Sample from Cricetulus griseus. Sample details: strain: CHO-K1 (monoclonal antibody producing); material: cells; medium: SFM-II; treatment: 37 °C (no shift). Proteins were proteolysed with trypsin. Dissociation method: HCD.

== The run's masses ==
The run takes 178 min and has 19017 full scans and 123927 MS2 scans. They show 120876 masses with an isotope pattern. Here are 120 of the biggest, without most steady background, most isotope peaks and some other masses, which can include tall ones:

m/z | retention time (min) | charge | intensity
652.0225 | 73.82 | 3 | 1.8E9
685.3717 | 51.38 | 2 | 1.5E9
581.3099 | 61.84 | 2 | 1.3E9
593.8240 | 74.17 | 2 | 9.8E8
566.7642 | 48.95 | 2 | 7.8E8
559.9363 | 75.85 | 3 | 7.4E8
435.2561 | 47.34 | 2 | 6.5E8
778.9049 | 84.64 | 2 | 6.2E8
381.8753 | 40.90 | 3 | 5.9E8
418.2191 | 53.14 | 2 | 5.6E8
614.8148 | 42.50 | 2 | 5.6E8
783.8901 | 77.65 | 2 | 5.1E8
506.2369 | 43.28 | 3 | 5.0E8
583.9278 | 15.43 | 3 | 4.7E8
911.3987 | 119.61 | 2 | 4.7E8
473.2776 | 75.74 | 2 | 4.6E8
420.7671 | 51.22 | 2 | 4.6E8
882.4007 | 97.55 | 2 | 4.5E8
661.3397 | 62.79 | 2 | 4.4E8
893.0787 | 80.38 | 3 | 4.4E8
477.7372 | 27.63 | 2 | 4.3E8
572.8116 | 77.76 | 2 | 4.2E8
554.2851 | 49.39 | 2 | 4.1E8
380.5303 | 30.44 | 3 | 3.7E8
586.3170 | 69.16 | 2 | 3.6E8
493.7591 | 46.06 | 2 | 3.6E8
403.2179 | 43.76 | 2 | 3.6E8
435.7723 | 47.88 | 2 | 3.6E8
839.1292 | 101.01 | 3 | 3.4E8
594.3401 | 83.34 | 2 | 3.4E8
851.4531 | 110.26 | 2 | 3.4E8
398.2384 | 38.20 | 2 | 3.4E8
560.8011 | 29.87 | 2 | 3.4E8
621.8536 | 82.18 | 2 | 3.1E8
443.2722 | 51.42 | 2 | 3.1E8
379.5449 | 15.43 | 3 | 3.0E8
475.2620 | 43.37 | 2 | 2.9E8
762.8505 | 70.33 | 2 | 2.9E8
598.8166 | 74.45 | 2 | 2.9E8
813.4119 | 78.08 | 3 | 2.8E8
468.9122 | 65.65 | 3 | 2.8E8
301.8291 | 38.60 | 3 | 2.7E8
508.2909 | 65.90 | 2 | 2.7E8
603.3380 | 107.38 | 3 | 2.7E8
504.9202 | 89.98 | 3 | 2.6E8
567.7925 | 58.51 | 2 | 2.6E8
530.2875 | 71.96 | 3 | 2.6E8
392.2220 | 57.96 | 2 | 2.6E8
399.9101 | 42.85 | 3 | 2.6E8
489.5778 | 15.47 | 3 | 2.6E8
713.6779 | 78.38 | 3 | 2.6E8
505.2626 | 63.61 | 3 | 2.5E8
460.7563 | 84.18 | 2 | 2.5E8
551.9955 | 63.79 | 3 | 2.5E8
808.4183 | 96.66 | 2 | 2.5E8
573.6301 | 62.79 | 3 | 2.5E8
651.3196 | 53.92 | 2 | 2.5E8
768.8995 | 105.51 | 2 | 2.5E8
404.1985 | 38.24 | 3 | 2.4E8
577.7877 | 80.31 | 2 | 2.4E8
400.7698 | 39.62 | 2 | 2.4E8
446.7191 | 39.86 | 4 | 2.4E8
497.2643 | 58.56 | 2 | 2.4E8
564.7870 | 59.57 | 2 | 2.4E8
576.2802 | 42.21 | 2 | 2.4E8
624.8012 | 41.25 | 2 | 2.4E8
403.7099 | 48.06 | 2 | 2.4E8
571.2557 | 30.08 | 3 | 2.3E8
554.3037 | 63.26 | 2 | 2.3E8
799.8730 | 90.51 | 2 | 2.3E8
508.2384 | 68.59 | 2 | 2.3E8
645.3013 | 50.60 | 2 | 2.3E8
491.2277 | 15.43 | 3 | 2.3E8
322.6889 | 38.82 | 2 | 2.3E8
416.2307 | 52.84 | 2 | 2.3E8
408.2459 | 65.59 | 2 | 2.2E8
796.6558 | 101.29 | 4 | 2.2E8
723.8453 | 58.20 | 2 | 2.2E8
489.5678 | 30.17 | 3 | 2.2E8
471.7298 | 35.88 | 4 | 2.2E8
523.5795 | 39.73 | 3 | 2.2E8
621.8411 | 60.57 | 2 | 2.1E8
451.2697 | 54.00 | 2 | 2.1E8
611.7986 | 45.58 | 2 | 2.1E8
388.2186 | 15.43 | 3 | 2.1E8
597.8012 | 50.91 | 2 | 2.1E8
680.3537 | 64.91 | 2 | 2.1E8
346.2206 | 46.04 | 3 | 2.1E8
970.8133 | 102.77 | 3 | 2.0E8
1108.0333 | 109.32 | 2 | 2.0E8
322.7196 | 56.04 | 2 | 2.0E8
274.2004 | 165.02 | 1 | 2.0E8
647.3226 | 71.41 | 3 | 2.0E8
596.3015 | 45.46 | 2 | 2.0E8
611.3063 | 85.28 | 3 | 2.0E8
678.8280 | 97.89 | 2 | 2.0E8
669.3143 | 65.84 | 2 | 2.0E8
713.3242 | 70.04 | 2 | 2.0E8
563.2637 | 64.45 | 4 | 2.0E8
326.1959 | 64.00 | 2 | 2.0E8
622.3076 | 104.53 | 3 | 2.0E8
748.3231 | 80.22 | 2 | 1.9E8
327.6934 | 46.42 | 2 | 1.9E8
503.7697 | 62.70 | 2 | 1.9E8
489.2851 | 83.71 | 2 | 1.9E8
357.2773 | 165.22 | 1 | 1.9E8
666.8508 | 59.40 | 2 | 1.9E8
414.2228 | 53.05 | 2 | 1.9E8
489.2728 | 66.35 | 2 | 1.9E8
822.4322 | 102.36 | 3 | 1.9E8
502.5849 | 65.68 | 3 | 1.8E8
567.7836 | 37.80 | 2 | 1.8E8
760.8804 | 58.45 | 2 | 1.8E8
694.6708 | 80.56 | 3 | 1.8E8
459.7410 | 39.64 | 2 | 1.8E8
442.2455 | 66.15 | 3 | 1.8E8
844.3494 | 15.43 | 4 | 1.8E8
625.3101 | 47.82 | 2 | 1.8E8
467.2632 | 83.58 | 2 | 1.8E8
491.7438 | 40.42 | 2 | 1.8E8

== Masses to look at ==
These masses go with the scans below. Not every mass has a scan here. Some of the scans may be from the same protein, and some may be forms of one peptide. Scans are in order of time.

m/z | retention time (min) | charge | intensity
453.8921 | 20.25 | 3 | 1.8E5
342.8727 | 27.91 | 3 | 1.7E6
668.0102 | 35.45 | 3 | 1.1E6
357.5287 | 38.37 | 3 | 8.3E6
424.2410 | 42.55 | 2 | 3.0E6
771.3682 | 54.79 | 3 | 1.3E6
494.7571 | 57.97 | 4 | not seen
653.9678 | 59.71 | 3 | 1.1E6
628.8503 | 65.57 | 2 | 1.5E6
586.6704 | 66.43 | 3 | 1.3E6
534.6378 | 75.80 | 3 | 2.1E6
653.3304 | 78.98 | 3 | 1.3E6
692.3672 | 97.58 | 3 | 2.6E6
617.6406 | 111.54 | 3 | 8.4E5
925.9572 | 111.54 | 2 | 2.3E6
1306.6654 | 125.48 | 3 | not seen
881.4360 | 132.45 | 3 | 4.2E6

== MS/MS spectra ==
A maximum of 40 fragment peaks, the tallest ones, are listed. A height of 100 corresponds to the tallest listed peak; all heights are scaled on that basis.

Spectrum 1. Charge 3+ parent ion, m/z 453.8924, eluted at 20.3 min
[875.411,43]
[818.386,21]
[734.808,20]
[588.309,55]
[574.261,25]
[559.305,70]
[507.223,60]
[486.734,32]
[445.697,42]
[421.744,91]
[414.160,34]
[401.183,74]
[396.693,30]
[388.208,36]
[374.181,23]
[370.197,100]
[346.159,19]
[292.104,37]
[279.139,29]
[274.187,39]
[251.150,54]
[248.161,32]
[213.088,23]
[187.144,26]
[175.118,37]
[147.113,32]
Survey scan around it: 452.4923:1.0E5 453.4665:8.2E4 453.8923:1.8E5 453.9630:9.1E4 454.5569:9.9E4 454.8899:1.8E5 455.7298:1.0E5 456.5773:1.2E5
Possible peptides:
1. HLHPGGSDPDVTK | confident, 99%
Interpreted peaks:
[875.411,43] [y9]
[818.386,21] [y8]
[734.808,20] [?]
[588.309,55] [?]
[574.261,25] [?]
[559.305,70] [y5]
[507.223,60] [b10^2]
[486.734,32] [y10^2]
[445.697,42] [?]
[421.744,91] [?]
[414.160,34] [int. PGGSD]
[401.183,74] [b8^2]
[396.693,30] [?]
[388.208,36] [b3]
[374.181,23] [?]
[370.197,100] [b3-18]
[346.159,19] [?]
[292.104,37] [?]
[279.139,29] [?]
[274.187,39] [?]
[251.150,54] [b2]
[248.161,32] [y2]
[213.088,23] [int. DP]
[187.144,26] [?]
[175.118,37] [?]
[147.113,32] [y1]

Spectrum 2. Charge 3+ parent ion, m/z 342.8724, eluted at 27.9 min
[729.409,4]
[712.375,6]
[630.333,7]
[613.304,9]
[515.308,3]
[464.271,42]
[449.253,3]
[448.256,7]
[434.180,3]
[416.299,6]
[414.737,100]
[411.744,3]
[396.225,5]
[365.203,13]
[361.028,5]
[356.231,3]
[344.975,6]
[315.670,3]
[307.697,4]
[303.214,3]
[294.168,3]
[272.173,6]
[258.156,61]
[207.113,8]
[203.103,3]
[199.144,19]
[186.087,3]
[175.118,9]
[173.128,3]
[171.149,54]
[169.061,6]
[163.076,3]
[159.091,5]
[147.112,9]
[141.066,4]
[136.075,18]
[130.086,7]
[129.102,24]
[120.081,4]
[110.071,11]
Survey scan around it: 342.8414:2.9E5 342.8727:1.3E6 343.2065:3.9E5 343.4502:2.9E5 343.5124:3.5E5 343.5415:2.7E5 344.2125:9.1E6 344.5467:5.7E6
Possible peptides:
1. VVVVDSRPR | confident, 99%
Interpreted peaks:
[729.409,4] [y6]
[712.375,6] [y6-17]
[630.333,7] [y5]
[613.304,9] [y5-17]
[515.308,3] [y4]
[464.271,42] [y8^2]
[449.253,3] [?]
[448.256,7] [?]
[434.180,3] [?]
[416.299,6] [?]
[414.737,100] [y7^2]
[411.744,3] [?]
[396.225,5] [?]
[365.203,13] [y6^2]
[361.028,5] [?]
[356.231,3] [?]
[344.975,6] [?]
[315.670,3] [y5^2]
[307.697,4] [?]
[303.214,3] [?]
[294.168,3] [?]
[272.173,6] [y2]
[258.156,61] [y4^2]
[207.113,8] [?]
[203.103,3] [?]
[199.144,19] [b2]
[186.087,3] [?]
[175.118,9] [y1]
[173.128,3] [?]
[171.149,54] [a2]
[169.061,6] [?]
[163.076,3] [?]
[159.091,5] [?]
[147.112,9] [?]
[141.066,4] [?]
[136.075,18] [?]
[130.086,7] [?]
[129.102,24] [?]
[120.081,4] [?]
[110.071,11] [?]

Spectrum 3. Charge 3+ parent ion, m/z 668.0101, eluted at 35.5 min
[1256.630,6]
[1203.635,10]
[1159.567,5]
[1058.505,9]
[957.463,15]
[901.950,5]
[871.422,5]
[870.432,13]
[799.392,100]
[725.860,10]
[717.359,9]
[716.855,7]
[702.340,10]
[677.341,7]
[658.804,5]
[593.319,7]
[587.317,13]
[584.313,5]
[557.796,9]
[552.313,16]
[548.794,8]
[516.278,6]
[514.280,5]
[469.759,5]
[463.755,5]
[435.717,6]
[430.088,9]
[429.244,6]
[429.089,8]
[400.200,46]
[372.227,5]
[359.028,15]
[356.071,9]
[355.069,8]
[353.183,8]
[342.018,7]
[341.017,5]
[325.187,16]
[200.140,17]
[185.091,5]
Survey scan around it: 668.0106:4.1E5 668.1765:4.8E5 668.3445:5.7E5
Possible peptides:
1. AKPSPAPPPTTSAPDASGPQK | confident, 99%
Interpreted peaks:
[1256.630,6] [y13]
[1203.635,10] [b13]
[1159.567,5] [y12]
[1058.505,9] [y11]
[957.463,15] [y10]
[901.950,5] [y19^2]
[871.422,5] [?]
[870.432,13] [y9]
[799.392,100] [y8]
[725.860,10] [y15^2]
[717.359,9] [y15-17^2]
[716.855,7] [y15-18^2]
[702.340,10] [y7]
[677.341,7] [y14^2]
[658.804,5] [?]
[593.319,7] [b13-18^2]
[587.317,13] [y6]
[584.313,5] [?]
[557.796,9] [b12-18^2]
[552.313,16] [b6]
[548.794,8] [?]
[516.278,6] [y5]
[514.280,5] [b11-18^2]
[469.759,5] [?]
[463.755,5] [b10-18^2]
[435.717,6] [y9^2]
[430.088,9] [?]
[429.244,6] [y4]
[429.089,8] [?]
[400.200,46] [y8^2]
[372.227,5] [y3]
[359.028,15] [?]
[356.071,9] [?]
[355.069,8] [?]
[353.183,8] [int. PSPA]
[342.018,7] [?]
[341.017,5] [?]
[325.187,16] [b7^2]
[200.140,17] [b2]
[185.091,5] [int. PS]

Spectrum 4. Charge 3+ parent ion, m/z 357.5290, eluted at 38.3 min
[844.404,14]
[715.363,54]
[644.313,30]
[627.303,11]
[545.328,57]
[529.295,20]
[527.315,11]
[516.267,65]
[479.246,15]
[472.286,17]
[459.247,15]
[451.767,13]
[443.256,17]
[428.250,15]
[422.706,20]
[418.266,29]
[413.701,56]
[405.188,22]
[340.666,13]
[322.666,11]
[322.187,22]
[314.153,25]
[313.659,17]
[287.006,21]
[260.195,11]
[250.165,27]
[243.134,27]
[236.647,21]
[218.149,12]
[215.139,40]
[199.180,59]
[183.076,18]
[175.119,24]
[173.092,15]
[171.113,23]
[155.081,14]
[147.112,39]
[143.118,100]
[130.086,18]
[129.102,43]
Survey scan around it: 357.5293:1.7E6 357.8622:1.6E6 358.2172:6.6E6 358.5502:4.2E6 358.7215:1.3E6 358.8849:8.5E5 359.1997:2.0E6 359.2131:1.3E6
Possible peptides:
1. LLEAQGHFR | confident, 99%
Interpreted peaks:
[844.404,14] [y7]
[715.363,54] [y6]
[644.313,30] [?]
[627.303,11] [y5-17]
[545.328,57] [?]
[529.295,20] [?]
[527.315,11] [?]
[516.267,65] [y4]
[479.246,15] [y8^2]
[472.286,17] [?]
[459.247,15] [y3]
[451.767,13] [?]
[443.256,17] [?]
[428.250,15] [?]
[422.706,20] [y7^2]
[418.266,29] [?]
[413.701,56] [y7-18^2]
[405.188,22] [?]
[340.666,13] [?]
[322.666,11] [y5^2]
[322.187,22] [y2]
[314.153,25] [y5-17^2]
[313.659,17] [?]
[287.006,21] [?]
[260.195,11] [?]
[250.165,27] [?]
[243.134,27] [?]
[236.647,21] [?]
[218.149,12] [?]
[215.139,40] [?]
[199.180,59] [a2]
[183.076,18] [?]
[175.119,24] [y1]
[173.092,15] [?]
[171.113,23] [?]
[155.081,14] [?]
[147.112,39] [?]
[143.118,100] [?]
[130.086,18] [?]
[129.102,43] [?]

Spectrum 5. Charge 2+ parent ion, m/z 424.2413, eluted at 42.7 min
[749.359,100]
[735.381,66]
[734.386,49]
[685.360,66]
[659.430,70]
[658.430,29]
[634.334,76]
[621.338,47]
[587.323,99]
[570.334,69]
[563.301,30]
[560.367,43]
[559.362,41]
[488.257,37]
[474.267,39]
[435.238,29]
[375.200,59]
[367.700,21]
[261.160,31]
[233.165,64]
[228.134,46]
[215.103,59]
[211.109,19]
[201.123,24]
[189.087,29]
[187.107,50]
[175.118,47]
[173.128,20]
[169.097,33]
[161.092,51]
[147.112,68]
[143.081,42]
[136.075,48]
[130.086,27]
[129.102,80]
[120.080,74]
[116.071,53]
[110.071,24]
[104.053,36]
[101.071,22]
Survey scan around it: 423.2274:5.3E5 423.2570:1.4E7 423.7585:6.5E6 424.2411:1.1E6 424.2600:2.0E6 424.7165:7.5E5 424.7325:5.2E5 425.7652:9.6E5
Possible peptides:
1. LFVNAQR | confident, 98%
Interpreted peaks:
[749.359,100] [?]
[735.381,66] [?]
[734.386,49] [y6]
[685.360,66] [?]
[659.430,70] [?]
[658.430,29] [?]
[634.334,76] [?]
[621.338,47] [?]
[587.323,99] [y5]
[570.334,69] [?]
[563.301,30] [?]
[560.367,43] [?]
[559.362,41] [?]
[488.257,37] [y4]
[474.267,39] [b4]
[435.238,29] [?]
[375.200,59] [?]
[367.700,21] [y6^2]
[261.160,31] [b2]
[233.165,64] [a2]
[228.134,46] [?]
[215.103,59] [?]
[211.109,19] [?]
[201.123,24] [?]
[189.087,29] [?]
[187.107,50] [?]
[175.118,47] [y1]
[173.128,20] [?]
[169.097,33] [?]
[161.092,51] [?]
[147.112,68] [?]
[143.081,42] [?]
[136.075,48] [?]
[130.086,27] [?]
[129.102,80] [?]
[120.080,74] [Imm-F]
[116.071,53] [?]
[110.071,24] [?]
[104.053,36] [?]
[101.071,22] [Imm-Q]

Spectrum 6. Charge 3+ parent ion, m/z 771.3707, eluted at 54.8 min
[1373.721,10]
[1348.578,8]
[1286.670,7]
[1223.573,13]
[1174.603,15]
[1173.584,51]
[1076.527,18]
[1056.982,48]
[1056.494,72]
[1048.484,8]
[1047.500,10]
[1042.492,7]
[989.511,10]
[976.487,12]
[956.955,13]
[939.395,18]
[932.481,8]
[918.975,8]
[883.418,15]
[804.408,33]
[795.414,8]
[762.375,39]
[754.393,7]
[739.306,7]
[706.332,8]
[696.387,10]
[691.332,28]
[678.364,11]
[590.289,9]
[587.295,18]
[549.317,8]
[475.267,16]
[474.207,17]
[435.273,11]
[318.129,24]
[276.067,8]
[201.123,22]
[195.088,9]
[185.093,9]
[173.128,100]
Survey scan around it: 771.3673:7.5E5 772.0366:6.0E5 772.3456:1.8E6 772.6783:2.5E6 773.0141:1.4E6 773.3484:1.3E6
Possible peptides:
1. TVC(+57.02)DTQPHSLPSGGLATDAQTR | confident, 99%
Interpreted peaks:
[1373.721,10] [y14]
[1348.578,8] [?]
[1286.670,7] [y13]
[1223.573,13] [?]
[1174.603,15] [?]
[1173.584,51] [y12]
[1076.527,18] [y11]
[1056.982,48] [?]
[1056.494,72] [y20^2]
[1048.484,8] [?]
[1047.500,10] [y20-18^2]
[1042.492,7] [?]
[989.511,10] [y10]
[976.487,12] [y19^2]
[956.955,13] [?]
[939.395,18] [b8]
[932.481,8] [y9]
[918.975,8] [y18^2]
[883.418,15] [?]
[804.408,33] [y16^2]
[795.414,8] [y16-18^2]
[762.375,39] [y7]
[754.393,7] [?]
[739.306,7] [?]
[706.332,8] [?]
[696.387,10] [?]
[691.332,28] [y6]
[678.364,11] [?]
[590.289,9] [y5]
[587.295,18] [y12^2]
[549.317,8] [?]
[475.267,16] [y4]
[474.207,17] [?]
[435.273,11] [?]
[318.129,24] [?]
[276.067,8] [int. C(+57.02)D]
[201.123,22] [b2]
[195.088,9] [?]
[185.093,9] [int. PS]
[173.128,100] [a2]

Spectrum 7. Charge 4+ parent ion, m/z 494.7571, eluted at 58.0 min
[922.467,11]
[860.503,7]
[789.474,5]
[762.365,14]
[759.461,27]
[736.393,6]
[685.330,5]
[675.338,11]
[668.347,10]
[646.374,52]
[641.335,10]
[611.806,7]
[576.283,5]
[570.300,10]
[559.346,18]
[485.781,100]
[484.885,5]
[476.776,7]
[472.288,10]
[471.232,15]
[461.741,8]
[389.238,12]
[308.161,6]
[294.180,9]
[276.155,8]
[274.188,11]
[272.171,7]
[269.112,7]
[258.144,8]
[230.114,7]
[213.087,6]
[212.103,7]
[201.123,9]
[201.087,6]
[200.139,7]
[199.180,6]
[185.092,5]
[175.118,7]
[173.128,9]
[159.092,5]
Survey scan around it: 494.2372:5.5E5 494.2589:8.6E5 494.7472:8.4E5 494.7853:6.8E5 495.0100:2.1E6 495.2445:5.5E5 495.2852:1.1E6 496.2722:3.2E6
Possible peptides:
1. RGEQVALANWQNHPSLR | probable, 90%
Interpreted peaks:
[922.467,11] [b9-17]
[860.503,7] [?]
[789.474,5] [?]
[762.365,14] [?]
[759.461,27] [?]
[736.393,6] [?]
[685.330,5] [?]
[675.338,11] [b12-18^2]
[668.347,10] [y11^2]
[646.374,52] [?]
[641.335,10] [b6]
[611.806,7] [y10^2]
[576.283,5] [y9^2]
[570.300,10] [b5]
[559.346,18] [?]
[485.781,100] [?]
[484.885,5] [?]
[476.776,7] [?]
[472.288,10] [y4]
[471.232,15] [b4]
[461.741,8] [b9-17^2]
[389.238,12] [?]
[308.161,6] [?]
[294.180,9] [?]
[276.155,8] [?]
[274.188,11] [?]
[272.171,7] [?]
[269.112,7] [?]
[258.144,8] [?]
[230.114,7] [?]
[213.087,6] [?]
[212.103,7] [?]
[201.123,9] [?]
[201.087,6] [?]
[200.139,7] [?]
[199.180,6] [?]
[185.092,5] [?]
[175.118,7] [y1]
[173.128,9] [?]
[159.092,5] [Imm-W]
Probably co-isolated: QTISGILEK, 2+, precursor 494.79. Ions: b2 230.114, y2 276.155, y3 389.238, y5 559.346, y6 646.374, y7 759.461, y8 860.503

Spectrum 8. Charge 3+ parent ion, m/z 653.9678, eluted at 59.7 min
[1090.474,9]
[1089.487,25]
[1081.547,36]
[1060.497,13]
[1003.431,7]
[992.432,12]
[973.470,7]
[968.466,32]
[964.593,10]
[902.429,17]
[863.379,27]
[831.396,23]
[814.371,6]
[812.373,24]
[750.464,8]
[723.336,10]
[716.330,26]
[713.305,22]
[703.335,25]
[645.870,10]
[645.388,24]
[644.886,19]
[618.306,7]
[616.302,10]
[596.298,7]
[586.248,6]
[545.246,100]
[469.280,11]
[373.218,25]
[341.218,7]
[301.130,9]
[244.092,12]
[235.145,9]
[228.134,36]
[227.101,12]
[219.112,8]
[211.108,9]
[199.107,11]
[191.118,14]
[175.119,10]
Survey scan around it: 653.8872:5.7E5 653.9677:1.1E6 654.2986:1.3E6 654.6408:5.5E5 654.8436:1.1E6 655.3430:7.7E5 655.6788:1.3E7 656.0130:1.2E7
Possible peptides:
1. GADQDVGSAVSAAQSQDPTR | confident, 99%
Interpreted peaks:
[1090.474,9] [?]
[1089.487,25] [?]
[1081.547,36] [?]
[1060.497,13] [y10]
[1003.431,7] [?]
[992.432,12] [?]
[973.470,7] [y9]
[968.466,32] [?]
[964.593,10] [?]
[902.429,17] [y8]
[863.379,27] [?]
[831.396,23] [y7]
[814.371,6] [y7-17]
[812.373,24] [?]
[750.464,8] [?]
[723.336,10] [?]
[716.330,26] [?]
[713.305,22] [?]
[703.335,25] [y6]
[645.870,10] [?]
[645.388,24] [?]
[644.886,19] [?]
[618.306,7] [?]
[616.302,10] [y5]
[596.298,7] [?]
[586.248,6] [b6]
[545.246,100] [?]
[469.280,11] [?]
[373.218,25] [y3]
[341.218,7] [?]
[301.130,9] [?]
[244.092,12] [b3]
[235.145,9] [?]
[228.134,36] [?]
[227.101,12] [?]
[219.112,8] [?]
[211.108,9] [?]
[199.107,11] [?]
[191.118,14] [?]
[175.119,10] [y1]

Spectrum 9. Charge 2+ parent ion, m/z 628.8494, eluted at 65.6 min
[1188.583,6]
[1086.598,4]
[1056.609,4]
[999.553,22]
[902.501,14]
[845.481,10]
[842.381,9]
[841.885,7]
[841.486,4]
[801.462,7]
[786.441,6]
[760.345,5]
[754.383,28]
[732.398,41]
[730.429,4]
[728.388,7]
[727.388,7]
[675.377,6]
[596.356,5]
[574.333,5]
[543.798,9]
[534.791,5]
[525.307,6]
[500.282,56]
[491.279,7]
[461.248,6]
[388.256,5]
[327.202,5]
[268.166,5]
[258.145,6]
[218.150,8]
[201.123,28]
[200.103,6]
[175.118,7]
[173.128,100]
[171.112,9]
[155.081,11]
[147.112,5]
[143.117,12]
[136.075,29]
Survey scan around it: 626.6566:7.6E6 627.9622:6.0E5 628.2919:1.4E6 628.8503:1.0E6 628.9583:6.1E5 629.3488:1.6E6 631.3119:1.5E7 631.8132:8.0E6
Possible peptides:
1. GLSPGIGTLASQR | confident, 99%
Interpreted peaks:
[1188.583,6] [?]
[1086.598,4] [y11]
[1056.609,4] [?]
[999.553,22] [y10]
[902.501,14] [y9]
[845.481,10] [y8]
[842.381,9] [?]
[841.885,7] [?]
[841.486,4] [?]
[801.462,7] [?]
[786.441,6] [?]
[760.345,5] [?]
[754.383,28] [?]
[732.398,41] [y7]
[730.429,4] [?]
[728.388,7] [?]
[727.388,7] [?]
[675.377,6] [y6]
[596.356,5] [?]
[574.333,5] [y5]
[543.798,9] [y11^2]
[534.791,5] [y11-18^2]
[525.307,6] [b6]
[500.282,56] [y10^2]
[491.279,7] [y10-18^2]
[461.248,6] [y4]
[388.256,5] [?]
[327.202,5] [?]
[268.166,5] [int. PGI]
[258.145,6] [b3]
[218.150,8] [?]
[201.123,28] [int. LS]
[200.103,6] [?]
[175.118,7] [y1]
[173.128,100] [int. LS-28]
[171.112,9] [b2]
[155.081,11] [int. PG]
[147.112,5] [?]
[143.117,12] [a2]
[136.075,29] [?]

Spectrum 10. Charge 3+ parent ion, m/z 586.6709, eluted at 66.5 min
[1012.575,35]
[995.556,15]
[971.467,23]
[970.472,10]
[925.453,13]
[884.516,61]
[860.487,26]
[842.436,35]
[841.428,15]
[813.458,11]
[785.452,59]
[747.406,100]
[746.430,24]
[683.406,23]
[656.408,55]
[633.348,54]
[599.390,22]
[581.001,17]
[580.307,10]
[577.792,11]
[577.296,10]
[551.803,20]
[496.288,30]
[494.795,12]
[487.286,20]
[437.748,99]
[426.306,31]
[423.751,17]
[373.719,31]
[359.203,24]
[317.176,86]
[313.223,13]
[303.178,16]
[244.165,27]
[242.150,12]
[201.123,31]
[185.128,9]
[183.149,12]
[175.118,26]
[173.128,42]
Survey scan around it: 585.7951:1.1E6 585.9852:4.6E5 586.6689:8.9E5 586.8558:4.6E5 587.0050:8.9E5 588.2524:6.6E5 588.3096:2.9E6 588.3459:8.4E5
Possible peptides:
1. RLPEHLQVEGPTLLR | confident, 99%
Interpreted peaks:
[1012.575,35] [y9]
[995.556,15] [y9-17]
[971.467,23] [?]
[970.472,10] [?]
[925.453,13] [?]
[884.516,61] [y8]
[860.487,26] [?]
[842.436,35] [?]
[841.428,15] [?]
[813.458,11] [?]
[785.452,59] [y7]
[747.406,100] [?]
[746.430,24] [b6]
[683.406,23] [?]
[656.408,55] [y6]
[633.348,54] [b5]
[599.390,22] [y5]
[581.001,17] [precursor-17^3]
[580.307,10] [b10^2]
[577.792,11] [?]
[577.296,10] [?]
[551.803,20] [b9^2]
[496.288,30] [b4]
[494.795,12] [?]
[487.286,20] [b8^2]
[437.748,99] [b7^2]
[426.306,31] [?]
[423.751,17] [?]
[373.719,31] [b6^2]
[359.203,24] [?]
[317.176,86] [b5^2]
[313.223,13] [?]
[303.178,16] [?]
[244.165,27] [?]
[242.150,12] [int. LQ]
[201.123,31] [?]
[185.128,9] [?]
[183.149,12] [?]
[175.118,26] [y1]
[173.128,42] [?]

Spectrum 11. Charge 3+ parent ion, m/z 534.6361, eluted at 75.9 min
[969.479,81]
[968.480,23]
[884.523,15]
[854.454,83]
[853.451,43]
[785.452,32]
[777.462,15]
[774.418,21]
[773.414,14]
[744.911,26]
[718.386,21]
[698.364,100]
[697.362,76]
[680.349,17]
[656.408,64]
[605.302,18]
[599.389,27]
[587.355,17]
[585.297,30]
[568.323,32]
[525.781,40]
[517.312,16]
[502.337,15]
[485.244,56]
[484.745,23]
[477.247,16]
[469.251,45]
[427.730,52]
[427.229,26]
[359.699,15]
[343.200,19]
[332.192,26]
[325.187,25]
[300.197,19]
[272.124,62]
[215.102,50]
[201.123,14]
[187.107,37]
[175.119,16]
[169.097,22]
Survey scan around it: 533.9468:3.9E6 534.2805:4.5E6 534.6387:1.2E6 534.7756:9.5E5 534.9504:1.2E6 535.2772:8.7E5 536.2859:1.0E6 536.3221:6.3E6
Relative to scan 10, this peptide measures about 156.10 Da lighter. Shared peaks include scan 10's y1, y5, y6, y7 and y8. Moved by the same mass, divided by the ion's charge: that scan's b5 to 477.247 (b4 here), b7^2 to 359.699 (b6^2 here).
Possible peptides:
1. LPEHLQVEGPTLLR | confident, 99%
Interpreted peaks:
[969.479,81] [?]
[968.480,23] [?]
[884.523,15] [y8]
[854.454,83] [?]
[853.451,43] [?]
[785.452,32] [y7]
[777.462,15] [?]
[774.418,21] [?]
[773.414,14] [?]
[744.911,26] [y13^2]
[718.386,21] [b6]
[698.364,100] [?]
[697.362,76] [?]
[680.349,17] [?]
[656.408,64] [y6]
[605.302,18] [?]
[599.389,27] [y5]
[587.355,17] [?]
[585.297,30] [?]
[568.323,32] [?]
[525.781,40] [?]
[517.312,16] [?]
[502.337,15] [y4]
[485.244,56] [?]
[484.745,23] [?]
[477.247,16] [b4]
[469.251,45] [?]
[427.730,52] [?]
[427.229,26] [?]
[359.699,15] [b6^2]
[343.200,19] [?]
[332.192,26] [?]
[325.187,25] [?]
[300.197,19] [y5^2]
[272.124,62] [?]
[215.102,50] [?]
[201.123,14] [?]
[187.107,37] [?]
[175.119,16] [y1]
[169.097,22] [?]

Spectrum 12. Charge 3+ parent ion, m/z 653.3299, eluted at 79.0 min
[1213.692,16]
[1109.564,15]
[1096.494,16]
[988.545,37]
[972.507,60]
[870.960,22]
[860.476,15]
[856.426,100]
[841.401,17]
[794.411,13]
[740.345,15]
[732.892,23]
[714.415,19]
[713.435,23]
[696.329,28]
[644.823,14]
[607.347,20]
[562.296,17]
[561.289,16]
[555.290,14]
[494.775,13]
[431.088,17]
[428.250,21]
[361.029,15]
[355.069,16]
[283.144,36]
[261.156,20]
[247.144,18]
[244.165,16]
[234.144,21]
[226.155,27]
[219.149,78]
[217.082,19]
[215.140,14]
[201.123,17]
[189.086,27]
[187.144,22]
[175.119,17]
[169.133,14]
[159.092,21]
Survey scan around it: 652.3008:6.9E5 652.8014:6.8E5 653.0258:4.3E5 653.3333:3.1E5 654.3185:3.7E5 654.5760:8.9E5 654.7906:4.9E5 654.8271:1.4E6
Possible peptides:
1. FVSC(+57.02)LLEHPEVSVTGAGR | probable, 90%
Interpreted peaks:
[1213.692,16] [?]
[1109.564,15] [y11]
[1096.494,16] [?]
[988.545,37] [?]
[972.507,60] [y10]
[870.960,22] [?]
[860.476,15] [?]
[856.426,100] [y16^2]
[841.401,17] [?]
[794.411,13] [?]
[740.345,15] [?]
[732.892,23] [y14^2]
[714.415,19] [?]
[713.435,23] [?]
[696.329,28] [?]
[644.823,14] [?]
[607.347,20] [?]
[562.296,17] [?]
[561.289,16] [?]
[555.290,14] [y11^2]
[494.775,13] [?]
[431.088,17] [?]
[428.250,21] [?]
[361.029,15] [?]
[355.069,16] [?]
[283.144,36] [?]
[261.156,20] [?]
[247.144,18] [b2]
[244.165,16] [?]
[234.144,21] [?]
[226.155,27] [?]
[219.149,78] [a2]
[217.082,19] [?]
[215.140,14] [?]
[201.123,17] [?]
[189.086,27] [?]
[187.144,22] [?]
[175.119,17] [y1]
[169.133,14] [?]
[159.092,21] [?]

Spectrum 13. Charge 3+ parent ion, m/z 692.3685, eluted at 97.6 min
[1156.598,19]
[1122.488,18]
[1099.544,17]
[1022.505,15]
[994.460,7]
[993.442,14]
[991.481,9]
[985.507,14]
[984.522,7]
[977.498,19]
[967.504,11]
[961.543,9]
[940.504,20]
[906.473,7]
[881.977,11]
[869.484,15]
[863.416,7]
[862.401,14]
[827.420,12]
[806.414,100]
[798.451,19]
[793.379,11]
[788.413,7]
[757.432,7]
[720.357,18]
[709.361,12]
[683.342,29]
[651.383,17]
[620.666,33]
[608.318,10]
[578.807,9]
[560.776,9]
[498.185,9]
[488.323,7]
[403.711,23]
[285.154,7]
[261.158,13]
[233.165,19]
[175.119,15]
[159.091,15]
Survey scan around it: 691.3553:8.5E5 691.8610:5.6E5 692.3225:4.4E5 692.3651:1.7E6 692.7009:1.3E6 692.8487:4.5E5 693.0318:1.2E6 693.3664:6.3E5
Possible peptides:
1. VKQENLDLICIPTSFQAR | probable, 90%
Interpreted peaks:
[1156.598,19] [b10]
[1122.488,18] [?]
[1099.544,17] [?]
[1022.505,15] [y9]
[994.460,7] [?]
[993.442,14] [?]
[991.481,9] [?]
[985.507,14] [?]
[984.522,7] [?]
[977.498,19] [?]
[967.504,11] [?]
[961.543,9] [?]
[940.504,20] [b8]
[906.473,7] [b16-18^2]
[881.977,11] [?]
[869.484,15] [?]
[863.416,7] [?]
[862.401,14] [?]
[827.420,12] [b7]
[806.414,100] [y7]
[798.451,19] [?]
[793.379,11] [?]
[788.413,7] [?]
[757.432,7] [?]
[720.357,18] [?]
[709.361,12] [y6]
[683.342,29] [?]
[651.383,17] [?]
[620.666,33] [?]
[608.318,10] [y5]
[578.807,9] [b10^2]
[560.776,9] [?]
[498.185,9] [?]
[488.323,7] [?]
[403.711,23] [y7^2]
[285.154,7] [?]
[261.158,13] [?]
[233.165,19] [?]
[175.119,15] [y1]
[159.091,15] [?]

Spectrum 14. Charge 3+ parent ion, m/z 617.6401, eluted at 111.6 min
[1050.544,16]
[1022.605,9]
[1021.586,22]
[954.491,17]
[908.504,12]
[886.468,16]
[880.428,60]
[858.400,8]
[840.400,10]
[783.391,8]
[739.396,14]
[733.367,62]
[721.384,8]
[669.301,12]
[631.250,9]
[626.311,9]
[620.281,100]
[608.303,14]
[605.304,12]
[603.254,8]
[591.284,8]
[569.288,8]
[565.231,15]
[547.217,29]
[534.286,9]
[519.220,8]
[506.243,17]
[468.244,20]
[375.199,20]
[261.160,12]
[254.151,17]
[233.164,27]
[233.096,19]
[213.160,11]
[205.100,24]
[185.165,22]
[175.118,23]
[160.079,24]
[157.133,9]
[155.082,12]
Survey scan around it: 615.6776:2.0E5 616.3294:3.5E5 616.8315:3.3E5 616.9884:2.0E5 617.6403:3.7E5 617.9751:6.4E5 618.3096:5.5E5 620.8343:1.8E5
Possible peptides:
1. MTPGVVDTGLFINMAER | confident, 99%
Interpreted peaks:
[1050.544,16] [y9]
[1022.605,9] [?]
[1021.586,22] [?]
[954.491,17] [?]
[908.504,12] [?]
[886.468,16] [?]
[880.428,60] [y7]
[858.400,8] [b9]
[840.400,10] [b9-18]
[783.391,8] [?]
[739.396,14] [?]
[733.367,62] [y6]
[721.384,8] [?]
[669.301,12] [?]
[631.250,9] [?]
[626.311,9] [?]
[620.281,100] [y5]
[608.303,14] [?]
[605.304,12] [?]
[603.254,8] [y5-17]
[591.284,8] [?]
[569.288,8] [?]
[565.231,15] [?]
[547.217,29] [?]
[534.286,9] [?]
[519.220,8] [?]
[506.243,17] [y4]
[468.244,20] [int. PGVVD]
[375.199,20] [y3]
[261.160,12] [int. LF]
[254.151,17] [int. PGV]
[233.164,27] [int. LF-28]
[233.096,19] [b2]
[213.160,11] [?]
[205.100,24] [a2]
[185.165,22] [?]
[175.118,23] [y1]
[160.079,24] [?]
[157.133,9] [?]
[155.082,12] [int. PG]

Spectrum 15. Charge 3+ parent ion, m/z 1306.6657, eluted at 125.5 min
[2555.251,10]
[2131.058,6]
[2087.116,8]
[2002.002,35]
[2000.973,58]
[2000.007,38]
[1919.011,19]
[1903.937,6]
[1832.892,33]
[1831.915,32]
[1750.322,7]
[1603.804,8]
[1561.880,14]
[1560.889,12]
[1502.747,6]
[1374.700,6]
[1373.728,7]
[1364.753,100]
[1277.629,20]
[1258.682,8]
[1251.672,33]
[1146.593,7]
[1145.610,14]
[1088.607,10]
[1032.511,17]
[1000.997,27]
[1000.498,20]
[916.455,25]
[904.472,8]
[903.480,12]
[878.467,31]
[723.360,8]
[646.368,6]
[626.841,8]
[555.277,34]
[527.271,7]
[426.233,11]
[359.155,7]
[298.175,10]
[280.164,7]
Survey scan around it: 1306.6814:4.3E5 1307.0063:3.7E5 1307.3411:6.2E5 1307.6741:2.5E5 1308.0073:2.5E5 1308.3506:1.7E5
Possible peptides:
1. LTLLHNGEPLYIPVTQEPAPMTEDLLEEQSEVLAK | probable, 90%
Interpreted peaks:
[2555.251,10] [?]
[2131.058,6] [?]
[2087.116,8] [b19]
[2002.002,35] [?]
[2000.973,58] [?]
[2000.007,38] [y18]
[1919.011,19] [b17]
[1903.937,6] [?]
[1832.892,33] [?]
[1831.915,32] [y16]
[1750.322,7] [?]
[1603.804,8] [y14]
[1561.880,14] [b14 isotope]
[1560.889,12] [b14]
[1502.747,6] [y13]
[1374.700,6] [?]
[1373.728,7] [y12]
[1364.753,100] [b12]
[1277.629,20] [y23^2]
[1258.682,8] [y11]
[1251.672,33] [b11]
[1146.593,7] [?]
[1145.610,14] [y10]
[1088.607,10] [b10]
[1032.511,17] [y9]
[1000.997,27] [y18^2 isotope]
[1000.498,20] [y18^2]
[916.455,25] [y16^2]
[904.472,8] [?]
[903.480,12] [y8]
[878.467,31] [b8]
[723.360,8] [?]
[646.368,6] [y6]
[626.841,8] [?]
[555.277,34] [int. PVTQE]
[527.271,7] [?]
[426.233,11] [int. PVTQ]
[359.155,7] [int. TQE]
[298.175,10] [int. PVT]
[280.164,7] [int. PVT-18]

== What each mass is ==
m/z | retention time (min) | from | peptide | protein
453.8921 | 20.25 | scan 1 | HLHPGGSDPDVTK | Knstrn
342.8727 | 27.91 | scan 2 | VVVVDSRPR | Eif2b4
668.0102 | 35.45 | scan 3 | AKPSPAPPPTTSAPDASGPQK | PEX19
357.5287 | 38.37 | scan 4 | LLEAQGHFR | Sptan1
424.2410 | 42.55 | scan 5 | LFVNAQR | Rab3gap1
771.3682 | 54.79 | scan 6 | TVC(+57.02)DTQPHSLPSGGLATDAQTR | Knstrn
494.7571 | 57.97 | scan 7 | RGEQVALANWQNHPSLR | Eif2b4
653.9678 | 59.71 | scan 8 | GADQDVGSAVSAAQSQDPTR | Eif2b4
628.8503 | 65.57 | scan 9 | GLSPGIGTLASQR | Knstrn
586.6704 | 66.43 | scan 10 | RLPEHLQVEGPTLLR | Eif2b4
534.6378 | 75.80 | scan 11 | LPEHLQVEGPTLLR | Eif2b4
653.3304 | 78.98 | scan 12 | FVSC(+57.02)LLEHPEVSVTGAGR | Rab3gap1
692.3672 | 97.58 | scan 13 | VKQENLDLICIPTSFQAR | Rpia
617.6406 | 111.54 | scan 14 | MTPGVVDTGLFINMAER | Rpia
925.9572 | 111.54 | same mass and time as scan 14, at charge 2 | MTPGVVDTGLFINMAER | Rpia
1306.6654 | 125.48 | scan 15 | LTLLHNGEPLYIPVTQEPAPMTEDLLEEQSEVLAK | Rab3gap1
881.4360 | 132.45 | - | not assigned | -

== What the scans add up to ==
- Scans 1, 6 and 9: 3 peptides of Small kinetochore-associated protein (Knstrn, A0A9J7G673). These scans cover residues 84-105, 122-134 and 222-234 of its 312 residues.
- Scans 2, 7, 8, 10 and 11: 5 peptides of Translation initiation factor eIF2B subunit delta (Eif2b4, A0A8C2MHI5). These scans cover residues 76-95, 164-178, 380-388 and 489-505 of its 545 residues.
- Scans 5, 12 and 15: 3 peptides of Rab3 GTPase-activating protein catalytic subunit (Rab3gap1, A0A8C2QMQ4). These scans cover residues 626-660, 870-887 and 897-903 of its 988 residues.
- Scans 13 and 14: 2 peptides of Ribose-5-phosphate isomerase (Rpia, A0A8C2LY38). These scans cover residues 112-129 and 270-286 of its 303 residues.